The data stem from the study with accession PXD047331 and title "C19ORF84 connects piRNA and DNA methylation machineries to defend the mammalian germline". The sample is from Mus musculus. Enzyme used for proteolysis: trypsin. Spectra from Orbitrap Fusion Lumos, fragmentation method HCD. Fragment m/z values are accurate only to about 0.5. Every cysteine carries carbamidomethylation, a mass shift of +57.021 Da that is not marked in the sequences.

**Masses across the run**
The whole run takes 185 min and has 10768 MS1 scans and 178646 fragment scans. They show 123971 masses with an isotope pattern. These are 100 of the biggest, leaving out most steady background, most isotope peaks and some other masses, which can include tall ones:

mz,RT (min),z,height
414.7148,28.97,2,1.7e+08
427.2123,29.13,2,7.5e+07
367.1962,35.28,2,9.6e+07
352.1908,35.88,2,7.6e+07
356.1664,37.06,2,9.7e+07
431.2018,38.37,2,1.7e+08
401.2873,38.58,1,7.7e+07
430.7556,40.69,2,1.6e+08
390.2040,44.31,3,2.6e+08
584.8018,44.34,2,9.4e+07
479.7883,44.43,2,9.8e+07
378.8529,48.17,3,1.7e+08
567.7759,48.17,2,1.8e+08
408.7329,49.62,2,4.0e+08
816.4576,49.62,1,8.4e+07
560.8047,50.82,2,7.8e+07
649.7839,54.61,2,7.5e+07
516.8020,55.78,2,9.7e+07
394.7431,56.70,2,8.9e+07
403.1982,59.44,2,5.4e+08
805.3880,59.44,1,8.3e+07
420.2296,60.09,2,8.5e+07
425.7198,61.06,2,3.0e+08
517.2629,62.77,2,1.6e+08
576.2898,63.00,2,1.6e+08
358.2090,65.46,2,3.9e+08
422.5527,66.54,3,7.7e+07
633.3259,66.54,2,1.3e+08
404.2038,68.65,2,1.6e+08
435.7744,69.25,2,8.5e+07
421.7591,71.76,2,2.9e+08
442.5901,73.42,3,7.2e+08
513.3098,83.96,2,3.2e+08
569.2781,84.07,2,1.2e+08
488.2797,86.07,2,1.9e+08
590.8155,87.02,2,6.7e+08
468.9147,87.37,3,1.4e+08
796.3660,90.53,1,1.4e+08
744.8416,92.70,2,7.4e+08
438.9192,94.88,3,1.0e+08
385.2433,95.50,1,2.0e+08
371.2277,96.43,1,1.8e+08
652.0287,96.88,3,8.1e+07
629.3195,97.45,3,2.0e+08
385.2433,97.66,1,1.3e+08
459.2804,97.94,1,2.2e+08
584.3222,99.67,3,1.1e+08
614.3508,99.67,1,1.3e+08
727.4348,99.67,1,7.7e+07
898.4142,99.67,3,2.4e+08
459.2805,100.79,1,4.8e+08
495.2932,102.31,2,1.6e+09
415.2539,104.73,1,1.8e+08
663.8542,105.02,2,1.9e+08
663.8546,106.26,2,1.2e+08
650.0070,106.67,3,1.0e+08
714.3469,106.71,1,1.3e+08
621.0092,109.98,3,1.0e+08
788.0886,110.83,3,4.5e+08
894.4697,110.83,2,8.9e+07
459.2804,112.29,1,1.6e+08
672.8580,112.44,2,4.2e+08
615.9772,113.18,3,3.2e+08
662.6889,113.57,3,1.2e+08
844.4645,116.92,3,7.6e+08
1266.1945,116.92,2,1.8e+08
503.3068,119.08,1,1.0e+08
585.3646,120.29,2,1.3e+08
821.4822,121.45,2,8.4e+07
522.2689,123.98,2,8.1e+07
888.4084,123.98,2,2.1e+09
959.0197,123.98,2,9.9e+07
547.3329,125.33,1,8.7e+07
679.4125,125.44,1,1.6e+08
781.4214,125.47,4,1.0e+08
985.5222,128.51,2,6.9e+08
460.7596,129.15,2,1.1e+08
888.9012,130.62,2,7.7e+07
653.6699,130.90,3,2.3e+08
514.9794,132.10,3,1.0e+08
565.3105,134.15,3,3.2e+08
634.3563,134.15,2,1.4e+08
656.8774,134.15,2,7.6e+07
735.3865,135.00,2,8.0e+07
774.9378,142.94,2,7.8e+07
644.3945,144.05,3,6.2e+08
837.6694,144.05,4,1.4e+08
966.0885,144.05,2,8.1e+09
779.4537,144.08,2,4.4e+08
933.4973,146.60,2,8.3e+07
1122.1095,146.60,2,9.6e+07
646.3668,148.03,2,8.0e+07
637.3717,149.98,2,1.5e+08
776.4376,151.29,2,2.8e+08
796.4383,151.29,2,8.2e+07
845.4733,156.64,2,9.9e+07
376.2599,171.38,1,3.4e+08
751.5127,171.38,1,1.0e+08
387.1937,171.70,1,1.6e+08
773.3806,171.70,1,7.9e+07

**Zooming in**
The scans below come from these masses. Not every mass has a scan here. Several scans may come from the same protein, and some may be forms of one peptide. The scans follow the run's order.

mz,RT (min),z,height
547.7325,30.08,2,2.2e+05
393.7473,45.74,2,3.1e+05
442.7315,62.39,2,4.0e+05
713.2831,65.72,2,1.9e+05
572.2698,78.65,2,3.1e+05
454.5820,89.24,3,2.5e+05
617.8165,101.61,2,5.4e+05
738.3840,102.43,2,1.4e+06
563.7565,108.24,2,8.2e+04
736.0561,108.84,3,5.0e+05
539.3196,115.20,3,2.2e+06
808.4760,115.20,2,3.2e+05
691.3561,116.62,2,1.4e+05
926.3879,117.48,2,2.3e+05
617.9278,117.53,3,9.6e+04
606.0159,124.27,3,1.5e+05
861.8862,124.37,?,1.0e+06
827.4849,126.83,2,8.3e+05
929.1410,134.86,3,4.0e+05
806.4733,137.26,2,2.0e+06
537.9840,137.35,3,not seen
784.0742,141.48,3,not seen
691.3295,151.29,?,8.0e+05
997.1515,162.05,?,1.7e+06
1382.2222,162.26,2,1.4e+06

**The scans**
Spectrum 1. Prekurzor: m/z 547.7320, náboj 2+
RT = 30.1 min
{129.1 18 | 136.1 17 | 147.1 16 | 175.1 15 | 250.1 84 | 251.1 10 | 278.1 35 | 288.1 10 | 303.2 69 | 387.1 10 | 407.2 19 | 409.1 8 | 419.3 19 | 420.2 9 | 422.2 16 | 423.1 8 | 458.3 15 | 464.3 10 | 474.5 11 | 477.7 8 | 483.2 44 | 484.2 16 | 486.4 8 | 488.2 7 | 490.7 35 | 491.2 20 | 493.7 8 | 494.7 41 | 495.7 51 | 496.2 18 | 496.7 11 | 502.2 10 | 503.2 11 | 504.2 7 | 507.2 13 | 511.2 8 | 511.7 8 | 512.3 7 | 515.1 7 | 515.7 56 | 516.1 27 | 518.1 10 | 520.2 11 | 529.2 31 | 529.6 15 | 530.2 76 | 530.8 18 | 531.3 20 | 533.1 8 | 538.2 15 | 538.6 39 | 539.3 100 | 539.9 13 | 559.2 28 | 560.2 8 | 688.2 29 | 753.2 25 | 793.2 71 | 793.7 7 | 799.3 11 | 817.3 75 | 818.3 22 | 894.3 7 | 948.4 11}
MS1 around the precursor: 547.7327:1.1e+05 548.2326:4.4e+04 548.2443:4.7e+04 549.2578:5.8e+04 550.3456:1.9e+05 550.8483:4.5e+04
ID: NYEEHM(+15.99)QK
Assignment confidence: 0.99
Alternatives: none
Source protein: Small ribosomal subunit protein uS15m (Mrps15, Q9DC71)
Assigned peaks:
- y1-H2O, 129.1
- imm Y, 136.1
- y1, 147.1
- a2, 250.1
- b2, 278.1
- b3, 407.2
- y6^2+, 409.1
- y3, 422.2
- y7^2+, 490.7
- b4-H2O, 518.1
- parent-H2O^2+, 538.6
- y4, 559.2
- y4 iso1, 560.2
- y5, 688.2
- y6-H2O, 799.3
- y6, 817.3
- y6 iso1, 818.3
- b7, 948.4

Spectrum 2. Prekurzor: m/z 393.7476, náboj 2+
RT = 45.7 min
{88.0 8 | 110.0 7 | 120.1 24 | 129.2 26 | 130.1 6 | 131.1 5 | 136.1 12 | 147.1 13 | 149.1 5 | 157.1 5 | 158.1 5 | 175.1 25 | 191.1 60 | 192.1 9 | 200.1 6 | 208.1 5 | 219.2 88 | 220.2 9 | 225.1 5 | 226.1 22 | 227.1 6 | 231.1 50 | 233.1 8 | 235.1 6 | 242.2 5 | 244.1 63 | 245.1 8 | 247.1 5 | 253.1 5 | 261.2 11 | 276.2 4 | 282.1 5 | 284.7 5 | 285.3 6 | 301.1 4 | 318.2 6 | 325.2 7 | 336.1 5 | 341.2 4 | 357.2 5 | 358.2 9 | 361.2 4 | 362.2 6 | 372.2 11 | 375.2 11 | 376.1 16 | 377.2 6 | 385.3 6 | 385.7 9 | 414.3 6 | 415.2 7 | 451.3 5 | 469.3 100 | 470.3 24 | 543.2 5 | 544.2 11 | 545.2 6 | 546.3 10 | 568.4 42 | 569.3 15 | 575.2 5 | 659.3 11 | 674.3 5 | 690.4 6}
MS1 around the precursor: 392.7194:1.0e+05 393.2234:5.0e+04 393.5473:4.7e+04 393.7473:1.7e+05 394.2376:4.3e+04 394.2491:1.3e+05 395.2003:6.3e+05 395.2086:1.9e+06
ID: AFVPKPK
Assignment confidence: 0.99
Alternatives: none
Source protein: Dimethyladenosine transferase 1, mitochondrial (Tfb1m, Q8JZM0)
Assigned peaks:
- imm F, 120.1
- y1-H2O, 129.2
- y1, 147.1
- a2, 191.1
- b2, 219.2
- y2-H2O, 226.1
- y2, 244.1
- y5^2+, 284.7
- b3, 318.2
- y6^2+, 358.2
- y3, 372.2
- b4, 415.2
- y4-H2O, 451.3
- y4, 469.3
- y4 iso1, 470.3
- b5, 543.2
- y5, 568.4
- y5 iso1, 569.3

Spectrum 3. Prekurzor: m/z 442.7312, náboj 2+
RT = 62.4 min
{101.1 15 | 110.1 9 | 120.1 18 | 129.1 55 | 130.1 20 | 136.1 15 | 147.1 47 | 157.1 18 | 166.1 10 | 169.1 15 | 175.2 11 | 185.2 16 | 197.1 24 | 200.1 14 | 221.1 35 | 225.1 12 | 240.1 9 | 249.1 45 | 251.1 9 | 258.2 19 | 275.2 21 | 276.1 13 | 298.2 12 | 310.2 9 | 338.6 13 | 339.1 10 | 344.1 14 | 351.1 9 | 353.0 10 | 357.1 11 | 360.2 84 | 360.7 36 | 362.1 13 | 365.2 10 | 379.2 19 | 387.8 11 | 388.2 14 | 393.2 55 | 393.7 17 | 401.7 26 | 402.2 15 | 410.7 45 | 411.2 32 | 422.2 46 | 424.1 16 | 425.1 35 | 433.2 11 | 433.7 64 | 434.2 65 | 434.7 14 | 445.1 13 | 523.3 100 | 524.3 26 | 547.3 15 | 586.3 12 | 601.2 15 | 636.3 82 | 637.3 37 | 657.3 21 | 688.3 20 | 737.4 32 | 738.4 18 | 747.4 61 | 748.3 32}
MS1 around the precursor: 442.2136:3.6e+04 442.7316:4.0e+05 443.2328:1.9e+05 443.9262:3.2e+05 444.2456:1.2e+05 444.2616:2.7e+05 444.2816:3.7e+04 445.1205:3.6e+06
ID: M(+15.99)TLTFQK
Assignment confidence: 0.99
Alternatives: none
Source protein: Dimethyladenosine transferase 1, mitochondrial (Tfb1m, Q8JZM0)
Assigned peaks:
- imm F, 120.1
- y1-H2O, 129.1
- y1, 147.1
- a2, 221.1
- b2, 249.1
- y2-NH3, 258.2
- y2, 275.2
- b3-H2O, 344.1
- b3, 362.1
- y3, 422.2
- parent-H2O^2+, 433.7
- b4-H2O, 445.1
- y4, 523.3
- y4 iso1, 524.3
- y5, 636.3
- y5 iso1, 637.3
- y6, 737.4

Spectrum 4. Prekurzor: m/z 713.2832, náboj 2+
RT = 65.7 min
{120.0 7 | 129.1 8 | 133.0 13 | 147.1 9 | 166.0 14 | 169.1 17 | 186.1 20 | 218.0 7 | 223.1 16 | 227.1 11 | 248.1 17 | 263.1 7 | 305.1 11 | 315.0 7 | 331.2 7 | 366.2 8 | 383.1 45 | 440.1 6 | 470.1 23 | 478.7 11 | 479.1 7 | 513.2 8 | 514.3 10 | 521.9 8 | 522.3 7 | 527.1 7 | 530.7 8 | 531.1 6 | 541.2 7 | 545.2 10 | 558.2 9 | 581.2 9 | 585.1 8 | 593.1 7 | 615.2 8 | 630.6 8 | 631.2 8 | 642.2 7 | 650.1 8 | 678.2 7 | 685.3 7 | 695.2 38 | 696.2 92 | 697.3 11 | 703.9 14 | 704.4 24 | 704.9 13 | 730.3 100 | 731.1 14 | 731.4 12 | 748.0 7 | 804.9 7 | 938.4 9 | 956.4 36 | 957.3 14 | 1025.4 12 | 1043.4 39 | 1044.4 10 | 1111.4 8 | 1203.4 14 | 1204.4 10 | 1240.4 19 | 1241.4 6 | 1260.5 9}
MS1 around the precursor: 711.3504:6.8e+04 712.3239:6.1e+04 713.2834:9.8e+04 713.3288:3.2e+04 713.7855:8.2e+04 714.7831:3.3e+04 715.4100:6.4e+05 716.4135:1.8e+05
ID: GQEKDGDPESCGF
Assignment confidence: 0.99
Alternatives: none
Source protein: Dimethyladenosine transferase 1, mitochondrial (Tfb1m, Q8JZM0)
Assigned peaks:
- imm F, 120.0
- y1, 166.0
- b2-NH3, 169.1
- b2, 186.1
- y2, 223.1
- b3, 315.0
- y3, 383.1
- y4, 470.1
- b9^2+, 478.7
- b10^2+, 522.3
- b5-NH3, 541.2
- b5, 558.2
- y5-H2O, 581.2
- b6, 615.2
- y6-H2O, 678.2
- y6, 696.2
- y6 iso1, 697.3
- parent-H2O^2+, 704.4
- b7, 730.3
- b7 iso1, 731.1
- b9-H2O, 938.4
- b9, 956.4
- b9 iso1, 957.3
- b10-H2O, 1025.4
- b10, 1043.4
- b10 iso1, 1044.4
- y10, 1111.4
- b11, 1203.4
- b11 iso1, 1204.4
- y11, 1240.4
- y11 iso1, 1241.4
- b12, 1260.5

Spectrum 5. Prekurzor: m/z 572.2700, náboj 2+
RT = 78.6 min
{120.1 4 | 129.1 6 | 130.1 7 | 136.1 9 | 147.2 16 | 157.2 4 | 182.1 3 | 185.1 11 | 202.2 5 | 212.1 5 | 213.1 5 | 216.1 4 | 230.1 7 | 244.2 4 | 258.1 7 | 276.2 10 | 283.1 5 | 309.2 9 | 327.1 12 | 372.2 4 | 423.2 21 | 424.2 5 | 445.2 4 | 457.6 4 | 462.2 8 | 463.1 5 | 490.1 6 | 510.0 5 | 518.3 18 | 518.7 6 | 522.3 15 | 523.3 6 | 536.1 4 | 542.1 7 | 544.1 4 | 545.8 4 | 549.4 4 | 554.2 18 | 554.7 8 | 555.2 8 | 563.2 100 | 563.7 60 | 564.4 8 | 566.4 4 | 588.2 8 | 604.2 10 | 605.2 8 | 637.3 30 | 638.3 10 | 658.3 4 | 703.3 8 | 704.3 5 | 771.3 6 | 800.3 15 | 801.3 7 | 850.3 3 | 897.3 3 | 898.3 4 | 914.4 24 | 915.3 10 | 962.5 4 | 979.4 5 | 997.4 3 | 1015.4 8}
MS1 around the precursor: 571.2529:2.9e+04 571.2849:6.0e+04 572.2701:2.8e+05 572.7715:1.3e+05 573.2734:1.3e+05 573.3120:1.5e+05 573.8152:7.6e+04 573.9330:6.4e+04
ID: QTNYDVFEK
Assignment confidence: 0.99
Alternatives: none
Source protein: Small ribosomal subunit protein uS15m (Mrps15, Q9DC71)
Assigned peaks:
- imm F, 120.1
- y1-H2O, 129.1
- y1-NH3, 130.1
- imm Y, 136.1
- y1, 147.2
- a2, 202.2
- b2-H2O, 212.1
- b2-NH3, 213.1
- b2, 230.1
- y2-H2O, 258.1
- y2, 276.2
- b3-NH3, 327.1
- y3, 423.2
- y3 iso1, 424.2
- y7^2+, 457.6
- b4-NH3, 490.1
- y4, 522.3
- y4 iso1, 523.3
- parent-H2O^2+, 563.2
- b5-H2O, 604.2
- y5, 637.3
- y5 iso1, 638.3
- b6-H2O, 703.3
- y6, 800.3
- y6 iso1, 801.3
- b7-H2O, 850.3
- y7-NH3, 897.3
- y7, 914.4
- y7 iso1, 915.3
- b8-H2O, 979.4
- y8, 1015.4

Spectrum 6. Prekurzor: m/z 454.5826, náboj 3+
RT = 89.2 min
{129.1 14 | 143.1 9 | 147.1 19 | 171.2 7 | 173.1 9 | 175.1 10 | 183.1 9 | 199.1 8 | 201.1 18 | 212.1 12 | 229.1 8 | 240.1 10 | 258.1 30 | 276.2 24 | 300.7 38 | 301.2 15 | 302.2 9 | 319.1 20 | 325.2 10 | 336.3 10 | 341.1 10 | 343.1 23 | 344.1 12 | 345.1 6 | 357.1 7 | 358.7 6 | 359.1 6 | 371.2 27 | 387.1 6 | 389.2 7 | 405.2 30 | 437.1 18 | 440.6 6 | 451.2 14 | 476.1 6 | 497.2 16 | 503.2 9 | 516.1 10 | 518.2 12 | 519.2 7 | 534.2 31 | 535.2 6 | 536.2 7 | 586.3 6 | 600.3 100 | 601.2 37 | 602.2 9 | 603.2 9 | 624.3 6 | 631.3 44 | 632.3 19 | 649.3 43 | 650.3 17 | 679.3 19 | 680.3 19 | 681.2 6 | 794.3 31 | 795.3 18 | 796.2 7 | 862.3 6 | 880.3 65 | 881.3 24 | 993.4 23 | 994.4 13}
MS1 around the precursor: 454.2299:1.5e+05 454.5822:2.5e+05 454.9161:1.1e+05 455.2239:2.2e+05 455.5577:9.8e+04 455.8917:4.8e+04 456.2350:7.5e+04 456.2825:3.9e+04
ID: EYKDIIPNIEK
Assignment confidence: 0.99
Alternatives: none
Source protein: Small ribosomal subunit protein uS15m (Mrps15, Q9DC71)
Assigned peaks:
- y1-H2O, 129.1
- y1, 147.1
- y2-H2O, 258.1
- y2, 276.2
- y5^2+, 300.7
- b5^2+, 325.2
- y3-H2O, 371.2
- y3, 389.2
- y4, 503.2
- b4-H2O, 518.2
- b4, 536.2
- y5, 600.3
- y5 iso1, 601.2
- b5-H2O, 631.3
- b5-H2O iso1, 632.3
- b5, 649.3
- b5 iso1, 650.3

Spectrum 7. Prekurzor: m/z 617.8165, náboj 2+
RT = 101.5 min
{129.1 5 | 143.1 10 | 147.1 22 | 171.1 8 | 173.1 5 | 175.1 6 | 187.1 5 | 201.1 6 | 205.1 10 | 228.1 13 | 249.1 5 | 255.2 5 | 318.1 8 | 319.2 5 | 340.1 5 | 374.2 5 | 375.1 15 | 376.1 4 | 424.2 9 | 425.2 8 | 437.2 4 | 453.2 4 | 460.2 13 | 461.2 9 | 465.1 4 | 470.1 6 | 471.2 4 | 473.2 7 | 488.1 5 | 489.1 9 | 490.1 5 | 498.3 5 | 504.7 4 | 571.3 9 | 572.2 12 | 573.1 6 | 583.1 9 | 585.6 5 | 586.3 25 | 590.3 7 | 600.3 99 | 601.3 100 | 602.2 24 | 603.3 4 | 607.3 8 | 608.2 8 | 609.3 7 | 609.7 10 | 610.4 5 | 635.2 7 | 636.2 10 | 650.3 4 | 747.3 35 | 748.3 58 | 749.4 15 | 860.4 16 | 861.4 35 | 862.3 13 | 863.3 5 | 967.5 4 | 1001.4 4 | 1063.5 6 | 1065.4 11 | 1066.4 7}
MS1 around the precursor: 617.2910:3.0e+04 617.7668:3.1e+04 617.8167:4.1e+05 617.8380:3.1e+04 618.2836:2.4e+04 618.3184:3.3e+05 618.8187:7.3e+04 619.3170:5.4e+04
ID: GLGM(+15.99)LFPEAQR
Assignment confidence: 0.99
Alternatives: none
Source protein: Dimethyladenosine transferase 1, mitochondrial (Tfb1m, Q8JZM0)
Assigned peaks:
- a2, 143.1
- b2, 171.1
- y1, 175.1
- b3, 228.1
- y3, 374.2
- b4, 375.1
- b4 iso1, 376.1
- a5, 460.2
- b5-H2O, 470.1
- b5, 488.1
- y5, 600.3
- a6, 607.3
- parent-NH3^2+, 609.7
- b6, 635.2
- y6, 747.3
- y7, 860.4
- b8, 861.4
- b8 iso1, 862.3

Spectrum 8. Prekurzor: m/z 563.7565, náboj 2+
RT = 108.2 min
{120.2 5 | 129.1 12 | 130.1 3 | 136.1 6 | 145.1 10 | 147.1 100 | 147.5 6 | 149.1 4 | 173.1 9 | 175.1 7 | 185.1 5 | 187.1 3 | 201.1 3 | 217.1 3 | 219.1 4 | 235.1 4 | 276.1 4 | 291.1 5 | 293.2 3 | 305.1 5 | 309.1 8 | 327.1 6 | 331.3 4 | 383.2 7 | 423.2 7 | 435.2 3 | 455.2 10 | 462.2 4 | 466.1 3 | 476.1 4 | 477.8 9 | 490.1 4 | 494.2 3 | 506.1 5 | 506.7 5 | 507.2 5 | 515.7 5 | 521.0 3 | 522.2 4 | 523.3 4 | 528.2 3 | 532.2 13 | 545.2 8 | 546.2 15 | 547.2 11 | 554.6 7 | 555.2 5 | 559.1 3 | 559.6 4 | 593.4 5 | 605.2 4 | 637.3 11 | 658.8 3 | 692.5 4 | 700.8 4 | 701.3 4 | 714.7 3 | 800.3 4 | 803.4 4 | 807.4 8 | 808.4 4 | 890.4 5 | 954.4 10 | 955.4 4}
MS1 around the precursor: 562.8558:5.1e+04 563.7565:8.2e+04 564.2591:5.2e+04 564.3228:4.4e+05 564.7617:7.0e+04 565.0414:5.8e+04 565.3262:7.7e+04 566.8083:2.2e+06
Against scan 5, this peptide measures about 17.03 Da lighter. The peaks in common include scan 5's y1, y2, y3 and y5.
ID: (-17.03)-QTNYDVFEK
Assignment confidence: 0.99
Alternatives: none
Source protein: Small ribosomal subunit protein uS15m (Mrps15, Q9DC71)
Assigned peaks:
- imm F, 120.2
- y1-H2O, 129.1
- imm Y, 136.1
- y1, 147.1
- a2, 185.1
- y2, 276.1
- b3-H2O, 309.1
- b3, 327.1
- y3, 423.2
- a4, 462.2
- b4, 490.1
- b5, 605.2
- y5, 637.3

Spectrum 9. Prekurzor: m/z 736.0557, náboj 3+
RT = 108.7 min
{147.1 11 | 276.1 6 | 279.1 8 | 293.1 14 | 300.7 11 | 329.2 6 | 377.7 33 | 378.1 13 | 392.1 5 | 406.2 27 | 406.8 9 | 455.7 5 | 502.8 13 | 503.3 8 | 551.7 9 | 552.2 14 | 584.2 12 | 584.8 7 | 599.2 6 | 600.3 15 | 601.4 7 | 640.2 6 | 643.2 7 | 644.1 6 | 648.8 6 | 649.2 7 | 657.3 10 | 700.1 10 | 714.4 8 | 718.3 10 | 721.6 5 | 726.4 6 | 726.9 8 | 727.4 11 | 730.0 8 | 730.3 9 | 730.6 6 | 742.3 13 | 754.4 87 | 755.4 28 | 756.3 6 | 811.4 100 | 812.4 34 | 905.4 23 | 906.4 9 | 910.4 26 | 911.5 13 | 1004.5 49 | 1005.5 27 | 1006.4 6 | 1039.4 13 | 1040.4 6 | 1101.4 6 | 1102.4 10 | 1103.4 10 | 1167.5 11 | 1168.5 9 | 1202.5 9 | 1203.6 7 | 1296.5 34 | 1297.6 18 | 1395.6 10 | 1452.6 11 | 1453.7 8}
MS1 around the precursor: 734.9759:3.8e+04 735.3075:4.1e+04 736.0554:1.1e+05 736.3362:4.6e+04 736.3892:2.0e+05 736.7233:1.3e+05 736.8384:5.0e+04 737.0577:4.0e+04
ID: KAGSLADVYVYEVGPGPGGITR
Assignment confidence: 0.99
Alternatives: none
Source protein: Dimethyladenosine transferase 1, mitochondrial (Tfb1m, Q8JZM0)
Assigned peaks:
- y2, 276.1
- y6^2+, 300.7
- y7^2+, 329.2
- y8^2+, 377.7
- y9^2+, 406.2
- y10^2+, 455.7
- b10^2+, 502.8
- y5, 503.3
- b11^2+, 584.2
- y6, 600.3
- y6 iso1, 601.4
- b7, 643.2
- b12^2+, 649.2
- y7, 657.3
- a8, 714.4
- b14-NH3^2+ or b14-H2O^2+, 718.3
- b14^2+, 726.9
- parent-H2O^3+, 730.3
- b8, 742.3
- y8, 754.4
- y8 iso1, 755.4
- y9, 811.4
- y9 iso1, 812.4
- b9, 905.4
- b9 iso1, 906.4
- y10, 910.4
- y10 iso1, 911.5
- b10, 1004.5
- b10 iso1, 1005.5
- y11 or y21^2+, 1039.4
- b11, 1167.5
- b11 iso1, 1168.5
- y12, 1202.5
- y12 iso1, 1203.6
- b12, 1296.5
- b12 iso1, 1297.6
- b13, 1395.6
- b14, 1452.6
- b14 iso1, 1453.7

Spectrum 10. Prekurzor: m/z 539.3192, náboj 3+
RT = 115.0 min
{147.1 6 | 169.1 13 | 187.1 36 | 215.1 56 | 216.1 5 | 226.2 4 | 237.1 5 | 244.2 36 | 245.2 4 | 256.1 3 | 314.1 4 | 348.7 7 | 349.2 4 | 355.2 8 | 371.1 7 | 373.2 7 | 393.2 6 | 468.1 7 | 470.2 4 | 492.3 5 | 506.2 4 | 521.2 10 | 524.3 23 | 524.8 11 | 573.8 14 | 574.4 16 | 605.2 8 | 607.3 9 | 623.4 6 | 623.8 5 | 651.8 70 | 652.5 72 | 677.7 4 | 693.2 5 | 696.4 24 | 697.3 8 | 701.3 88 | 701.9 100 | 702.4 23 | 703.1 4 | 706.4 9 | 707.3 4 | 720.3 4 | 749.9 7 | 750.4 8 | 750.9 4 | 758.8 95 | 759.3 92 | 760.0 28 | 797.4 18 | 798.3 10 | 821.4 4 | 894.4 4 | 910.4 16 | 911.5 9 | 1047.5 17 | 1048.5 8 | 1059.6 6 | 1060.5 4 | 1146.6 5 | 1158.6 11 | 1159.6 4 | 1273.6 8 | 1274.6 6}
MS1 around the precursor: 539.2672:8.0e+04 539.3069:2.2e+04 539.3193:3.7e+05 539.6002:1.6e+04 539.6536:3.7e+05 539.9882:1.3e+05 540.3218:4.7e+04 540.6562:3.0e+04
ID: VDVGVVHLTPLIEPK
Assignment confidence: 0.99
Alternatives: none
Source protein: Dimethyladenosine transferase 1, mitochondrial (Tfb1m, Q8JZM0)
Assigned peaks:
- y1, 147.1
- a2 or y3^2+, 187.1
- b2, 215.1
- y2-H2O, 226.2
- y2, 244.2
- b3, 314.1
- y6^2+, 348.7
- y3-H2O, 355.2
- b4, 371.1
- y3, 373.2
- b5, 470.2
- y9^2+, 524.3
- y10^2+, 573.8
- y11^2+, 623.4
- y12^2+, 651.8
- y6, 696.4
- y6 iso1, 697.3
- y13^2+, 701.9
- b7, 706.4
- b7 iso1, 707.3
- y14-H2O^2+, 749.9
- y14^2+, 758.8
- y7, 797.4
- y7 iso1, 798.3
- y8, 910.4
- y8 iso1, 911.5
- y9, 1047.5
- y9 iso1, 1048.5
- y10, 1146.6

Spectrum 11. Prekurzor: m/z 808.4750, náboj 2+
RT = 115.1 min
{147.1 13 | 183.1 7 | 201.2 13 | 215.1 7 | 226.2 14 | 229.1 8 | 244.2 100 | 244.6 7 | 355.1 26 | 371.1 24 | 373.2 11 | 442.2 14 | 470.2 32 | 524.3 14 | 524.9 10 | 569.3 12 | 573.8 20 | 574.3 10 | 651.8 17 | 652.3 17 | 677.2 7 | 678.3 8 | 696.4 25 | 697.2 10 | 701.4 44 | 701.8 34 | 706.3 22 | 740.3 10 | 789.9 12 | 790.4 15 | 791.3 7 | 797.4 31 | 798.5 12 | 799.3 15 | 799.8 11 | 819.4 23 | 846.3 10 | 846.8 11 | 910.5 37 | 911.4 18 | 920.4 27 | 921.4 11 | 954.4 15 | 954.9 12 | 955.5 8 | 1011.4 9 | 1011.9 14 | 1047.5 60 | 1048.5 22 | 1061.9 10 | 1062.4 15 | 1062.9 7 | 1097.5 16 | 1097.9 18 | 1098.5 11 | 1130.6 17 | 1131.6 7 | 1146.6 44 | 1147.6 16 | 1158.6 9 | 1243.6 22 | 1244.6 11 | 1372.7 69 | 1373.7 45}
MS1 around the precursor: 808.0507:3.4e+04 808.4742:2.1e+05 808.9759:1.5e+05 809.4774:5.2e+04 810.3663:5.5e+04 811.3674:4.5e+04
Same neutral mass as scan 10, in a different charge state and at about the same time. The peaks in common include scan 10's y7, y8, y9, y9^2+, y10, y10^2+, y12^2+ and y13^2+.
ID: VDVGVVHLTPLIEPK
Assignment confidence: 0.99
Alternatives: none
Source protein: Dimethyladenosine transferase 1, mitochondrial (Tfb1m, Q8JZM0)
Assigned peaks:
- y1, 147.1
- b2, 215.1
- y2-H2O, 226.2
- y2, 244.2
- y3-H2O, 355.1
- b4, 371.1
- y3, 373.2
- a5, 442.2
- b5, 470.2
- y9^2+, 524.3
- b6, 569.3
- y10^2+, 573.8
- y12^2+, 652.3
- y6, 696.4
- y6 iso1, 697.2
- y13^2+, 701.4
- b7, 706.3
- y7, 797.4
- y7 iso1, 798.5
- parent-H2O^2+, 799.3
- b8, 819.4
- y8, 910.5
- y8 iso1, 911.4
- b9, 920.4
- b9 iso1, 921.4
- y9, 1047.5
- y9 iso1, 1048.5
- b11, 1130.6
- b11 iso1, 1131.6
- y10, 1146.6
- y10 iso1, 1147.6
- b12, 1243.6
- b12 iso1, 1244.6
- b13, 1372.7
- b13 iso1, 1373.7

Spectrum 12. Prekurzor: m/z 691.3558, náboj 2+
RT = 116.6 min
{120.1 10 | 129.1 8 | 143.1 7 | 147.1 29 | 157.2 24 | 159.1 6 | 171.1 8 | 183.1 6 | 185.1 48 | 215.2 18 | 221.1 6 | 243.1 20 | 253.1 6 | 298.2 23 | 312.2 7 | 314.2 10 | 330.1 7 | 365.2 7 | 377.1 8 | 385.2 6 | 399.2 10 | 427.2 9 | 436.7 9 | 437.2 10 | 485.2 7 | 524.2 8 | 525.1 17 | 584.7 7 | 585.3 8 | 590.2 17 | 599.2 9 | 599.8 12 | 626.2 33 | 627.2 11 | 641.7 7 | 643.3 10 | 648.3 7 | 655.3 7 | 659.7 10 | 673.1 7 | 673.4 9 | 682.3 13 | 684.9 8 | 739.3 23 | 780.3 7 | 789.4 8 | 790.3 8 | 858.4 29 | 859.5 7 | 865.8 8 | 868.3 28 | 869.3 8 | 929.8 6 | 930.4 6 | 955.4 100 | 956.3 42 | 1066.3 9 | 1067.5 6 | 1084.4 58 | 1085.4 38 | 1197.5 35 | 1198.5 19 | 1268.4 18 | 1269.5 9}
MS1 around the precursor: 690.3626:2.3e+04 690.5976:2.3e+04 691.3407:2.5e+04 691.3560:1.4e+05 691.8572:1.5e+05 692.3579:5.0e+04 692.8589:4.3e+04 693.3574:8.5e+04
ID: LALESELTCFAK
Assignment confidence: 0.99
Alternatives: none
Source protein: LIM/homeobox protein Lhx9 (Lhx9, Q9WUH2)
Assigned peaks:
- imm F, 120.1
- y1-H2O, 129.1
- y1, 147.1
- a2, 157.2
- b2, 185.1
- b3, 298.2
- y3, 365.2
- a4, 399.2
- b4, 427.2
- y4, 525.1
- y10-H2O^2+, 590.2
- y10^2+, 599.2
- y5, 626.2
- y5 iso1, 627.2
- b6, 643.3
- parent-H2O^2+, 682.3
- y6, 739.3
- y7, 868.3
- y7 iso1, 869.3
- y8, 955.4
- y8 iso1, 956.3
- y9-H2O, 1066.3
- y9, 1084.4
- y9 iso1, 1085.4
- y10, 1197.5
- y10 iso1, 1198.5
- y11, 1268.4
- y11 iso1, 1269.5

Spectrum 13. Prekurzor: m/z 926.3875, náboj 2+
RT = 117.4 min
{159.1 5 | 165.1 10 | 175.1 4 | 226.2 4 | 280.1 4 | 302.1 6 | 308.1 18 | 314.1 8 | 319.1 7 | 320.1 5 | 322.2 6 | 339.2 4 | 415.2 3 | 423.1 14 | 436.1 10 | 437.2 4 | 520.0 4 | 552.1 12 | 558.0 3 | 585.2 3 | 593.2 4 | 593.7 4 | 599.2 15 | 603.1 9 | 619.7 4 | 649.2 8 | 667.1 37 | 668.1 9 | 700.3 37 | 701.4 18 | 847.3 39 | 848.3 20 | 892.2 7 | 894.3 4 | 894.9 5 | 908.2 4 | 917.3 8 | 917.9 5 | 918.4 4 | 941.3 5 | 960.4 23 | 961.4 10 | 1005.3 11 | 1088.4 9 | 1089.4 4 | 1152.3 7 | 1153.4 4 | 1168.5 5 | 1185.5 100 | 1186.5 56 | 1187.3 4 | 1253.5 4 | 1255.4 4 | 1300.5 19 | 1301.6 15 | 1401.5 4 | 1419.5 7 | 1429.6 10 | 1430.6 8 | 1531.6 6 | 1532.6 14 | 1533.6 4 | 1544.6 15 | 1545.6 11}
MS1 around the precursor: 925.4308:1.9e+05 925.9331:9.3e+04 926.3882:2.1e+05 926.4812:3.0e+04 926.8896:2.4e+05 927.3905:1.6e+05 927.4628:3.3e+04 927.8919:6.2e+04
ID: M(+15.99)CDEDPQLFTYNFR
Assignment confidence: 0.99
Alternatives: none
Source protein: Dimethyladenosine transferase 1, mitochondrial (Tfb1m, Q8JZM0)
Assigned peaks:
- y1, 175.1
- a2, 280.1
- b2, 308.1
- y2, 322.2
- b3, 423.1
- y3, 436.1
- y3 iso1, 437.2
- b4, 552.1
- y9^2+, 593.2
- y4, 599.2
- b5-H2O, 649.2
- b5, 667.1
- b5 iso1, 668.1
- y5, 700.3
- y5 iso1, 701.4
- y6, 847.3
- y6 iso1, 848.3
- b7, 892.2
- parent-H2O^2+, 917.3
- y7, 960.4
- y7 iso1, 961.4
- b8, 1005.3
- y8, 1088.4
- y8 iso1, 1089.4
- b9, 1152.3
- b9 iso1, 1153.4
- y9-NH3, 1168.5
- y9, 1185.5
- y9 iso1, 1186.5
- b10, 1253.5
- y10, 1300.5
- y10 iso1, 1301.6
- y11, 1429.6
- y11 iso1, 1430.6
- y12, 1544.6
- y12 iso1, 1545.6

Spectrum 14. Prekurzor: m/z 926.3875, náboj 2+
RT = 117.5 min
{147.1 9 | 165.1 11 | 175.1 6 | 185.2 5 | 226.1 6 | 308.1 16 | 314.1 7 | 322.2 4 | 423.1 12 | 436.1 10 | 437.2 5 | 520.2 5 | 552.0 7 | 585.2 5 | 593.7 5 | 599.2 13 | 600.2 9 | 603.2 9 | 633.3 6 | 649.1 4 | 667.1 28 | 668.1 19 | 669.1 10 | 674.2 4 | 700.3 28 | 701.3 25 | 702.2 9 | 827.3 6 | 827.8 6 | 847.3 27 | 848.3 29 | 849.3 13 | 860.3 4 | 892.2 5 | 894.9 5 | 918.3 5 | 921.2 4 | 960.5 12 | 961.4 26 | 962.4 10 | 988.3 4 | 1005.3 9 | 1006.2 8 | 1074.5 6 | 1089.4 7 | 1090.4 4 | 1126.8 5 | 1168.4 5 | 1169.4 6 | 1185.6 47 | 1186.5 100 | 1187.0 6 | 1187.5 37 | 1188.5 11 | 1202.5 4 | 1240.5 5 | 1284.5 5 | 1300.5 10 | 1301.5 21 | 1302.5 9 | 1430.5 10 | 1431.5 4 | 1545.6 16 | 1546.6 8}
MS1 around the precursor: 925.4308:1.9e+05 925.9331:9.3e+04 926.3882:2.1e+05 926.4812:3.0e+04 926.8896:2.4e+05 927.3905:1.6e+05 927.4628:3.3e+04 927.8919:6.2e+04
The same precursor as scan 13 and at about the same time. The peaks in common include that scan's y2, y3, y4, y5, y6, y7, y9 and y10.
ID: M(+15.99)CDEDPQLFTYNFR
Assignment confidence: 0.99
Alternatives: none
Source protein: Dimethyladenosine transferase 1, mitochondrial (Tfb1m, Q8JZM0)
Assigned peaks:
- y1, 175.1
- b2, 308.1
- y2, 322.2
- b3, 423.1
- y3, 436.1
- b4, 552.0
- y4, 599.2
- b5-H2O, 649.1
- b5, 667.1
- y5, 700.3
- y6, 847.3
- b7, 892.2
- y7, 960.5
- b8-NH3, 988.3
- b8, 1005.3
- y9-NH3, 1168.4
- y9, 1185.6
- y10, 1300.5

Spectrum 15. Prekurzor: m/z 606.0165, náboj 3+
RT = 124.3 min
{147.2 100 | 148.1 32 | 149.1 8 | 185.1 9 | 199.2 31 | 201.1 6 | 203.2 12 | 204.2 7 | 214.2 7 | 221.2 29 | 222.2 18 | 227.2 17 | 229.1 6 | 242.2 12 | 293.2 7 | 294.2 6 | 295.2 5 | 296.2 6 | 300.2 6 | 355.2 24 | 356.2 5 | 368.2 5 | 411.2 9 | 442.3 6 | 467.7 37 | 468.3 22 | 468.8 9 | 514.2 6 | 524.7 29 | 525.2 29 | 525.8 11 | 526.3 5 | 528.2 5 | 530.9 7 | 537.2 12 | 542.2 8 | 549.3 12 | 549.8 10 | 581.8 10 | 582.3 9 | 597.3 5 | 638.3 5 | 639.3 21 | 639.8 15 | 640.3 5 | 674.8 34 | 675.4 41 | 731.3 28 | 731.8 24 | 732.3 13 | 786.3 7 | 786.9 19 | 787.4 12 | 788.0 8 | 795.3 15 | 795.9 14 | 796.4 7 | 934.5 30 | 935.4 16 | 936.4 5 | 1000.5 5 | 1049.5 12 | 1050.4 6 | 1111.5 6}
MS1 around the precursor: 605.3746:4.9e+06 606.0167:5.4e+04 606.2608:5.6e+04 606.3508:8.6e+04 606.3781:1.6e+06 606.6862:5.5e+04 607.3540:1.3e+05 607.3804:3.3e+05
ID: LLQLADIDPTLRPTHL
Assignment confidence: 0.99
Alternatives: none
Source protein: Dimethyladenosine transferase 1, mitochondrial (Tfb1m, Q8JZM0)
Assigned peaks:
- a2, 199.2
- b2, 227.2
- b3, 355.2
- b3 iso1, 356.2
- y8^2+, 467.7
- b4, 468.3
- y9^2+, 525.2
- y10^2+, 581.8
- b11^2+, 597.3
- y11^2+, 639.3
- y12^2+, 674.8
- y13^2+, 731.3
- y14^2+, 795.3
- y8, 934.5
- y8 iso1, 935.4
- y9, 1049.5
- y9 iso1, 1050.4

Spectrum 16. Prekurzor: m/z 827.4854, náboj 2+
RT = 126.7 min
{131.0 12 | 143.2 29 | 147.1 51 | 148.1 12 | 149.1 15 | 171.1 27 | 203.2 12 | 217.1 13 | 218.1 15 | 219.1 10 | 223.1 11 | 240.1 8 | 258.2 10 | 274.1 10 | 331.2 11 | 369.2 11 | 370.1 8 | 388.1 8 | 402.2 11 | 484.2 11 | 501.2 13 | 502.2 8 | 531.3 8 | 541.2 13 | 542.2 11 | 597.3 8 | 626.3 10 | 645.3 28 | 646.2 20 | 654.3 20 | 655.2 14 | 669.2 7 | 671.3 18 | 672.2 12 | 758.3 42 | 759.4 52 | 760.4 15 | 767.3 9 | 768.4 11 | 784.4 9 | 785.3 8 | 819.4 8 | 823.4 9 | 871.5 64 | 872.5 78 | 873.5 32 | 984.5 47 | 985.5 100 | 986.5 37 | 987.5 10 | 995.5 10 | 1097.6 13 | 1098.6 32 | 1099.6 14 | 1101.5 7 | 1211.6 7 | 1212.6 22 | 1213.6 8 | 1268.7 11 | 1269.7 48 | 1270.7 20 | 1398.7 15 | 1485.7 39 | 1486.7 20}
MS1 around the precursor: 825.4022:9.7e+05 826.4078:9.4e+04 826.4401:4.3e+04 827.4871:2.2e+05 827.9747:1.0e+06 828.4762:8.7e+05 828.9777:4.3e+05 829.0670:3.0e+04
ID: unknown

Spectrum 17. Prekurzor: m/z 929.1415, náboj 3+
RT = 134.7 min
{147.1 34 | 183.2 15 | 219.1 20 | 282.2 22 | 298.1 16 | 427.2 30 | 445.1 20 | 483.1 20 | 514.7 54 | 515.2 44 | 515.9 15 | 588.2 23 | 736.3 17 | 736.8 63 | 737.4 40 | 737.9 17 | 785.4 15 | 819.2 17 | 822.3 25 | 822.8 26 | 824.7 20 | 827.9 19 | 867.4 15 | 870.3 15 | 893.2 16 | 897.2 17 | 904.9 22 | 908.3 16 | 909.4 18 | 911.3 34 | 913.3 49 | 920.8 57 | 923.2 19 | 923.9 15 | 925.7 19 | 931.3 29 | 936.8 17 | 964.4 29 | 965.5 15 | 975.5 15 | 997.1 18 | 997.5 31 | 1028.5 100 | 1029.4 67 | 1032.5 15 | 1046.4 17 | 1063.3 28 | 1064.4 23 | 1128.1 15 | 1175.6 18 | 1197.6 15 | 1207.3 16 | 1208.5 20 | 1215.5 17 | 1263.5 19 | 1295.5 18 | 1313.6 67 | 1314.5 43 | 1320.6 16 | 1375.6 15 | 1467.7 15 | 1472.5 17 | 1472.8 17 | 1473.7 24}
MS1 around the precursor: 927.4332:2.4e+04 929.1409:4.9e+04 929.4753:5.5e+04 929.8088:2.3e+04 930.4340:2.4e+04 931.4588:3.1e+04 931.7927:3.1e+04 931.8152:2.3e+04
ID: YSPPSPGVQPFGVPLSM(+15.99)PPVM(+15.99)AAALSR
Assignment confidence: 0.90
Alternatives: none
Source protein: Krueppel-like factor 3 (Klf3, Q60980)
Assigned peaks:
- b4, 445.1
- y10^2+, 514.7
- y6, 588.2
- y14^2+, 736.8
- b8, 785.4
- b17-H2O^2+, 870.3
- b9, 913.3
- parent-H2O^3+, 923.2
- y9, 931.3
- y18^2+, 936.8
- y10, 1028.5
- y10 iso1, 1029.4
- y11, 1175.6
- b13-H2O, 1295.5
- b13, 1313.6
- b13 iso1, 1314.5
- y13, 1375.6
- y14, 1472.5

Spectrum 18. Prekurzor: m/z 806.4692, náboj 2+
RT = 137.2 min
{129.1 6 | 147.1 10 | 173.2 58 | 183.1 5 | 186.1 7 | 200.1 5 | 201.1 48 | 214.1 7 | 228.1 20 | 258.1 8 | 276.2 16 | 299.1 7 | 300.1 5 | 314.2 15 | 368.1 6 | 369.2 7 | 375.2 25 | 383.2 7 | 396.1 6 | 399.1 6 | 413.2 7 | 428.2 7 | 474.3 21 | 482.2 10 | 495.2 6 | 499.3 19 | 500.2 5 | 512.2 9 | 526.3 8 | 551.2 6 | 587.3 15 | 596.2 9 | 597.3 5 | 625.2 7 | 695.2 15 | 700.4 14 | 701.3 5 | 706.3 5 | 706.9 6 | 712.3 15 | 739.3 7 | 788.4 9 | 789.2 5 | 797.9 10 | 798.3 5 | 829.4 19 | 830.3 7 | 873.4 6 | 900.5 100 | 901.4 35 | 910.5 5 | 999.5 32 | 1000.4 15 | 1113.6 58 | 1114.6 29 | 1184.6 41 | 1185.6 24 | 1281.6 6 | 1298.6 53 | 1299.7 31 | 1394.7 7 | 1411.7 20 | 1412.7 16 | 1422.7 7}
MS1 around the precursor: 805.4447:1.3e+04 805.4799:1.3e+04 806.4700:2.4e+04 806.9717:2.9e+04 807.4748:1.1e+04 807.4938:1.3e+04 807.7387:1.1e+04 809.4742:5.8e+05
ID: SILNANVAELLVVEK
Assignment confidence: 0.99
Alternatives: none
Source protein: Dimethyladenosine transferase 1, mitochondrial (Tfb1m, Q8JZM0)
Assigned peaks:
- y1-H2O, 129.1
- y1, 147.1
- a2, 173.2
- b2-H2O, 183.1
- b2, 201.1
- y2-H2O, 258.1
- y2, 276.2
- b3, 314.2
- y3, 375.2
- b4, 428.2
- y4, 474.3
- b5-NH3, 482.2
- b5, 499.3
- y5, 587.3
- b6-NH3, 596.2
- b7-NH3, 695.2
- y6, 700.4
- y6 iso1, 701.3
- y13^2+, 706.3
- b7, 712.3
- y7, 829.4
- y7 iso1, 830.3
- y8, 900.5
- y8 iso1, 901.4
- y9, 999.5
- y9 iso1, 1000.4
- y10, 1113.6
- y10 iso1, 1114.6
- y11, 1184.6
- y11 iso1, 1185.6
- y12-NH3, 1281.6
- y12, 1298.6
- y12 iso1, 1299.7
- y13-NH3, 1394.7
- y13, 1411.7
- y13 iso1, 1412.7

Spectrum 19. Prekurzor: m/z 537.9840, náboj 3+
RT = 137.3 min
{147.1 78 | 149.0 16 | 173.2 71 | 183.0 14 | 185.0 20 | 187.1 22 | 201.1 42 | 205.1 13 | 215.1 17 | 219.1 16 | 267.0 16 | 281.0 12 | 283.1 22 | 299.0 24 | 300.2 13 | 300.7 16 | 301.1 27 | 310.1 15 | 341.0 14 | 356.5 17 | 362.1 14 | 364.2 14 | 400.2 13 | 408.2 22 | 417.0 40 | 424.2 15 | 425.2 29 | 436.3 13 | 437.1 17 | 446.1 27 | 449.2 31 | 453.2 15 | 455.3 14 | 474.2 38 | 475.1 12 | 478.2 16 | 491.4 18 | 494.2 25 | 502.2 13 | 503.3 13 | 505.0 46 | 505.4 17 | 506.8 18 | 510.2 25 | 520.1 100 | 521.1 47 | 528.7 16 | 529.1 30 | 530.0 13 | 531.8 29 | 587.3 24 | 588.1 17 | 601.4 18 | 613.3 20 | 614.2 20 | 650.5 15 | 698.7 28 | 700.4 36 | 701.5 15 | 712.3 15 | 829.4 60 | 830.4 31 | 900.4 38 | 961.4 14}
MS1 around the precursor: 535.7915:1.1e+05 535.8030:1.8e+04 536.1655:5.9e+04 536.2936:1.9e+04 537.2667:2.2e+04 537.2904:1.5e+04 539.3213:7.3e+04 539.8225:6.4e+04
The same neutral mass as scan 18, in a different charge state and at about the same time. Recurring here: that scan's b2, b7, y1, y4, y5, y6, y7 and y8.
ID: SILNANVAELLVVEK
Assignment confidence: 0.95
Alternatives: none
Source protein: Dimethyladenosine transferase 1, mitochondrial (Tfb1m, Q8JZM0)
Assigned peaks:
- y1, 147.1
- a2, 173.2
- b2-H2O, 183.0
- b2, 201.1
- b7^2+, 356.5
- a4, 400.2
- y4, 474.2
- y4 iso1, 475.1
- y5, 587.3
- b6, 613.3
- y6, 700.4
- y6 iso1, 701.5
- b7, 712.3
- y7, 829.4
- y7 iso1, 830.4
- y8, 900.4

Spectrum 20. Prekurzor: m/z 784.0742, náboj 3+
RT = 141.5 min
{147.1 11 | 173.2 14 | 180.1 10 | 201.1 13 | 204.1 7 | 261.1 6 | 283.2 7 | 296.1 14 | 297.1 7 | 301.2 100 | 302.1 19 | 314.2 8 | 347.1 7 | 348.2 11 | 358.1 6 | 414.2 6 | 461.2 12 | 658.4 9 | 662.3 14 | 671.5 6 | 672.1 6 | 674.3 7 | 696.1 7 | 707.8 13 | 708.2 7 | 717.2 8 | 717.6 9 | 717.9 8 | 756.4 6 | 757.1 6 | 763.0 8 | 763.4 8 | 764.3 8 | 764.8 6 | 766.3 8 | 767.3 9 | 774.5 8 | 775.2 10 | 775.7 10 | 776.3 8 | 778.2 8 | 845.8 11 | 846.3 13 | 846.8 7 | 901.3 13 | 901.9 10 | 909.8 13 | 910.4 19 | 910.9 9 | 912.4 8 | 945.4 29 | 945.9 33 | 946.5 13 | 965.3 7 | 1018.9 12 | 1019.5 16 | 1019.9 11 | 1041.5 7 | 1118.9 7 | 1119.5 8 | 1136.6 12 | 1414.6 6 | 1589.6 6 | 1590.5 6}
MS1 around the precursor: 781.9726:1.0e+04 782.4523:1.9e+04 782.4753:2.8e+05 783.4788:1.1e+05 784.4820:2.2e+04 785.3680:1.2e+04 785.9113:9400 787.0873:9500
ID: LSIM(+15.99)AQYLCNVEHLFTIPGK
Assignment confidence: 0.90
Alternatives: none
Source protein: Dimethyladenosine transferase 1, mitochondrial (Tfb1m, Q8JZM0)
Assigned peaks:
- y1, 147.1
- a2, 173.2
- b2, 201.1
- y2, 204.1
- y3-H2O, 283.2
- b3-H2O, 296.1
- y3, 301.2
- b3, 314.2
- y4, 414.2
- b4, 461.2
- y6, 662.3
- y12^2+, 707.8
- y18^3+, 717.6
- parent-H2O^3+, 778.2
- y14^2+, 846.3
- y15^2+, 910.4
- y8, 912.4
- y16^2+, 945.9
- y17^2+, 1019.5
- y9, 1041.5
- y19^2+, 1119.5
- y12, 1414.6

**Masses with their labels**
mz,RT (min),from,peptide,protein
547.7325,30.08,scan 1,NYEEHM(+15.99)QK,Mrps15
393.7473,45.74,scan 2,AFVPKPK,Tfb1m
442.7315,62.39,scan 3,M(+15.99)TLTFQK,Tfb1m
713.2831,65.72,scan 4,GQEKDGDPESCGF,Tfb1m
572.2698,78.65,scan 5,QTNYDVFEK,Mrps15
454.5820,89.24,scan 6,EYKDIIPNIEK,Mrps15
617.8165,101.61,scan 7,GLGM(+15.99)LFPEAQR,Tfb1m
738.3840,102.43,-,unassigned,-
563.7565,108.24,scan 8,(-17.03)-QTNYDVFEK,Mrps15
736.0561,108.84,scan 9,KAGSLADVYVYEVGPGPGGITR,Tfb1m
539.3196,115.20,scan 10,VDVGVVHLTPLIEPK,Tfb1m
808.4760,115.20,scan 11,VDVGVVHLTPLIEPK,Tfb1m
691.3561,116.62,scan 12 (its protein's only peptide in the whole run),LALESELTCFAK,Lhx9 (rests on one peptide)
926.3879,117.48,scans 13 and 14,M(+15.99)CDEDPQLFTYNFR,Tfb1m
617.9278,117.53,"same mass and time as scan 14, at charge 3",M(+15.99)CDEDPQLFTYNFR,Tfb1m
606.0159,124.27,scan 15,LLQLADIDPTLRPTHL,Tfb1m
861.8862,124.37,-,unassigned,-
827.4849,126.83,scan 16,unassigned,-
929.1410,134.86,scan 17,YSPPSPGVQPFGVPLSM(+15.99)PPVM(+15.99)AAALSR,Klf3
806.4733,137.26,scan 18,SILNANVAELLVVEK,Tfb1m
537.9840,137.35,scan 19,SILNANVAELLVVEK,Tfb1m
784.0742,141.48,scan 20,LSIM(+15.99)AQYLCNVEHLFTIPGK,Tfb1m
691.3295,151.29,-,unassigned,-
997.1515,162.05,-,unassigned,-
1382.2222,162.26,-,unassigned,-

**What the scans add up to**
- Scans 1, 5, 6 and 8: 3 peptides of Small ribosomal subunit protein uS15m (Mrps15, Q9DC71). These scans cover residues 75-85, 139-146 and 173-181 of its 258 residues.
- Scans 2, 3, 4, 7, 9, 10, 11, 13, 14, 15, 18, 19 and 20: 10 peptides of Dimethyladenosine transferase 1, mitochondrial (Tfb1m, Q8JZM0). These scans cover residues 50-86, 172-178, 196-237, 263-273, 280-295, 310-323 and 333-345 of its 345 residues.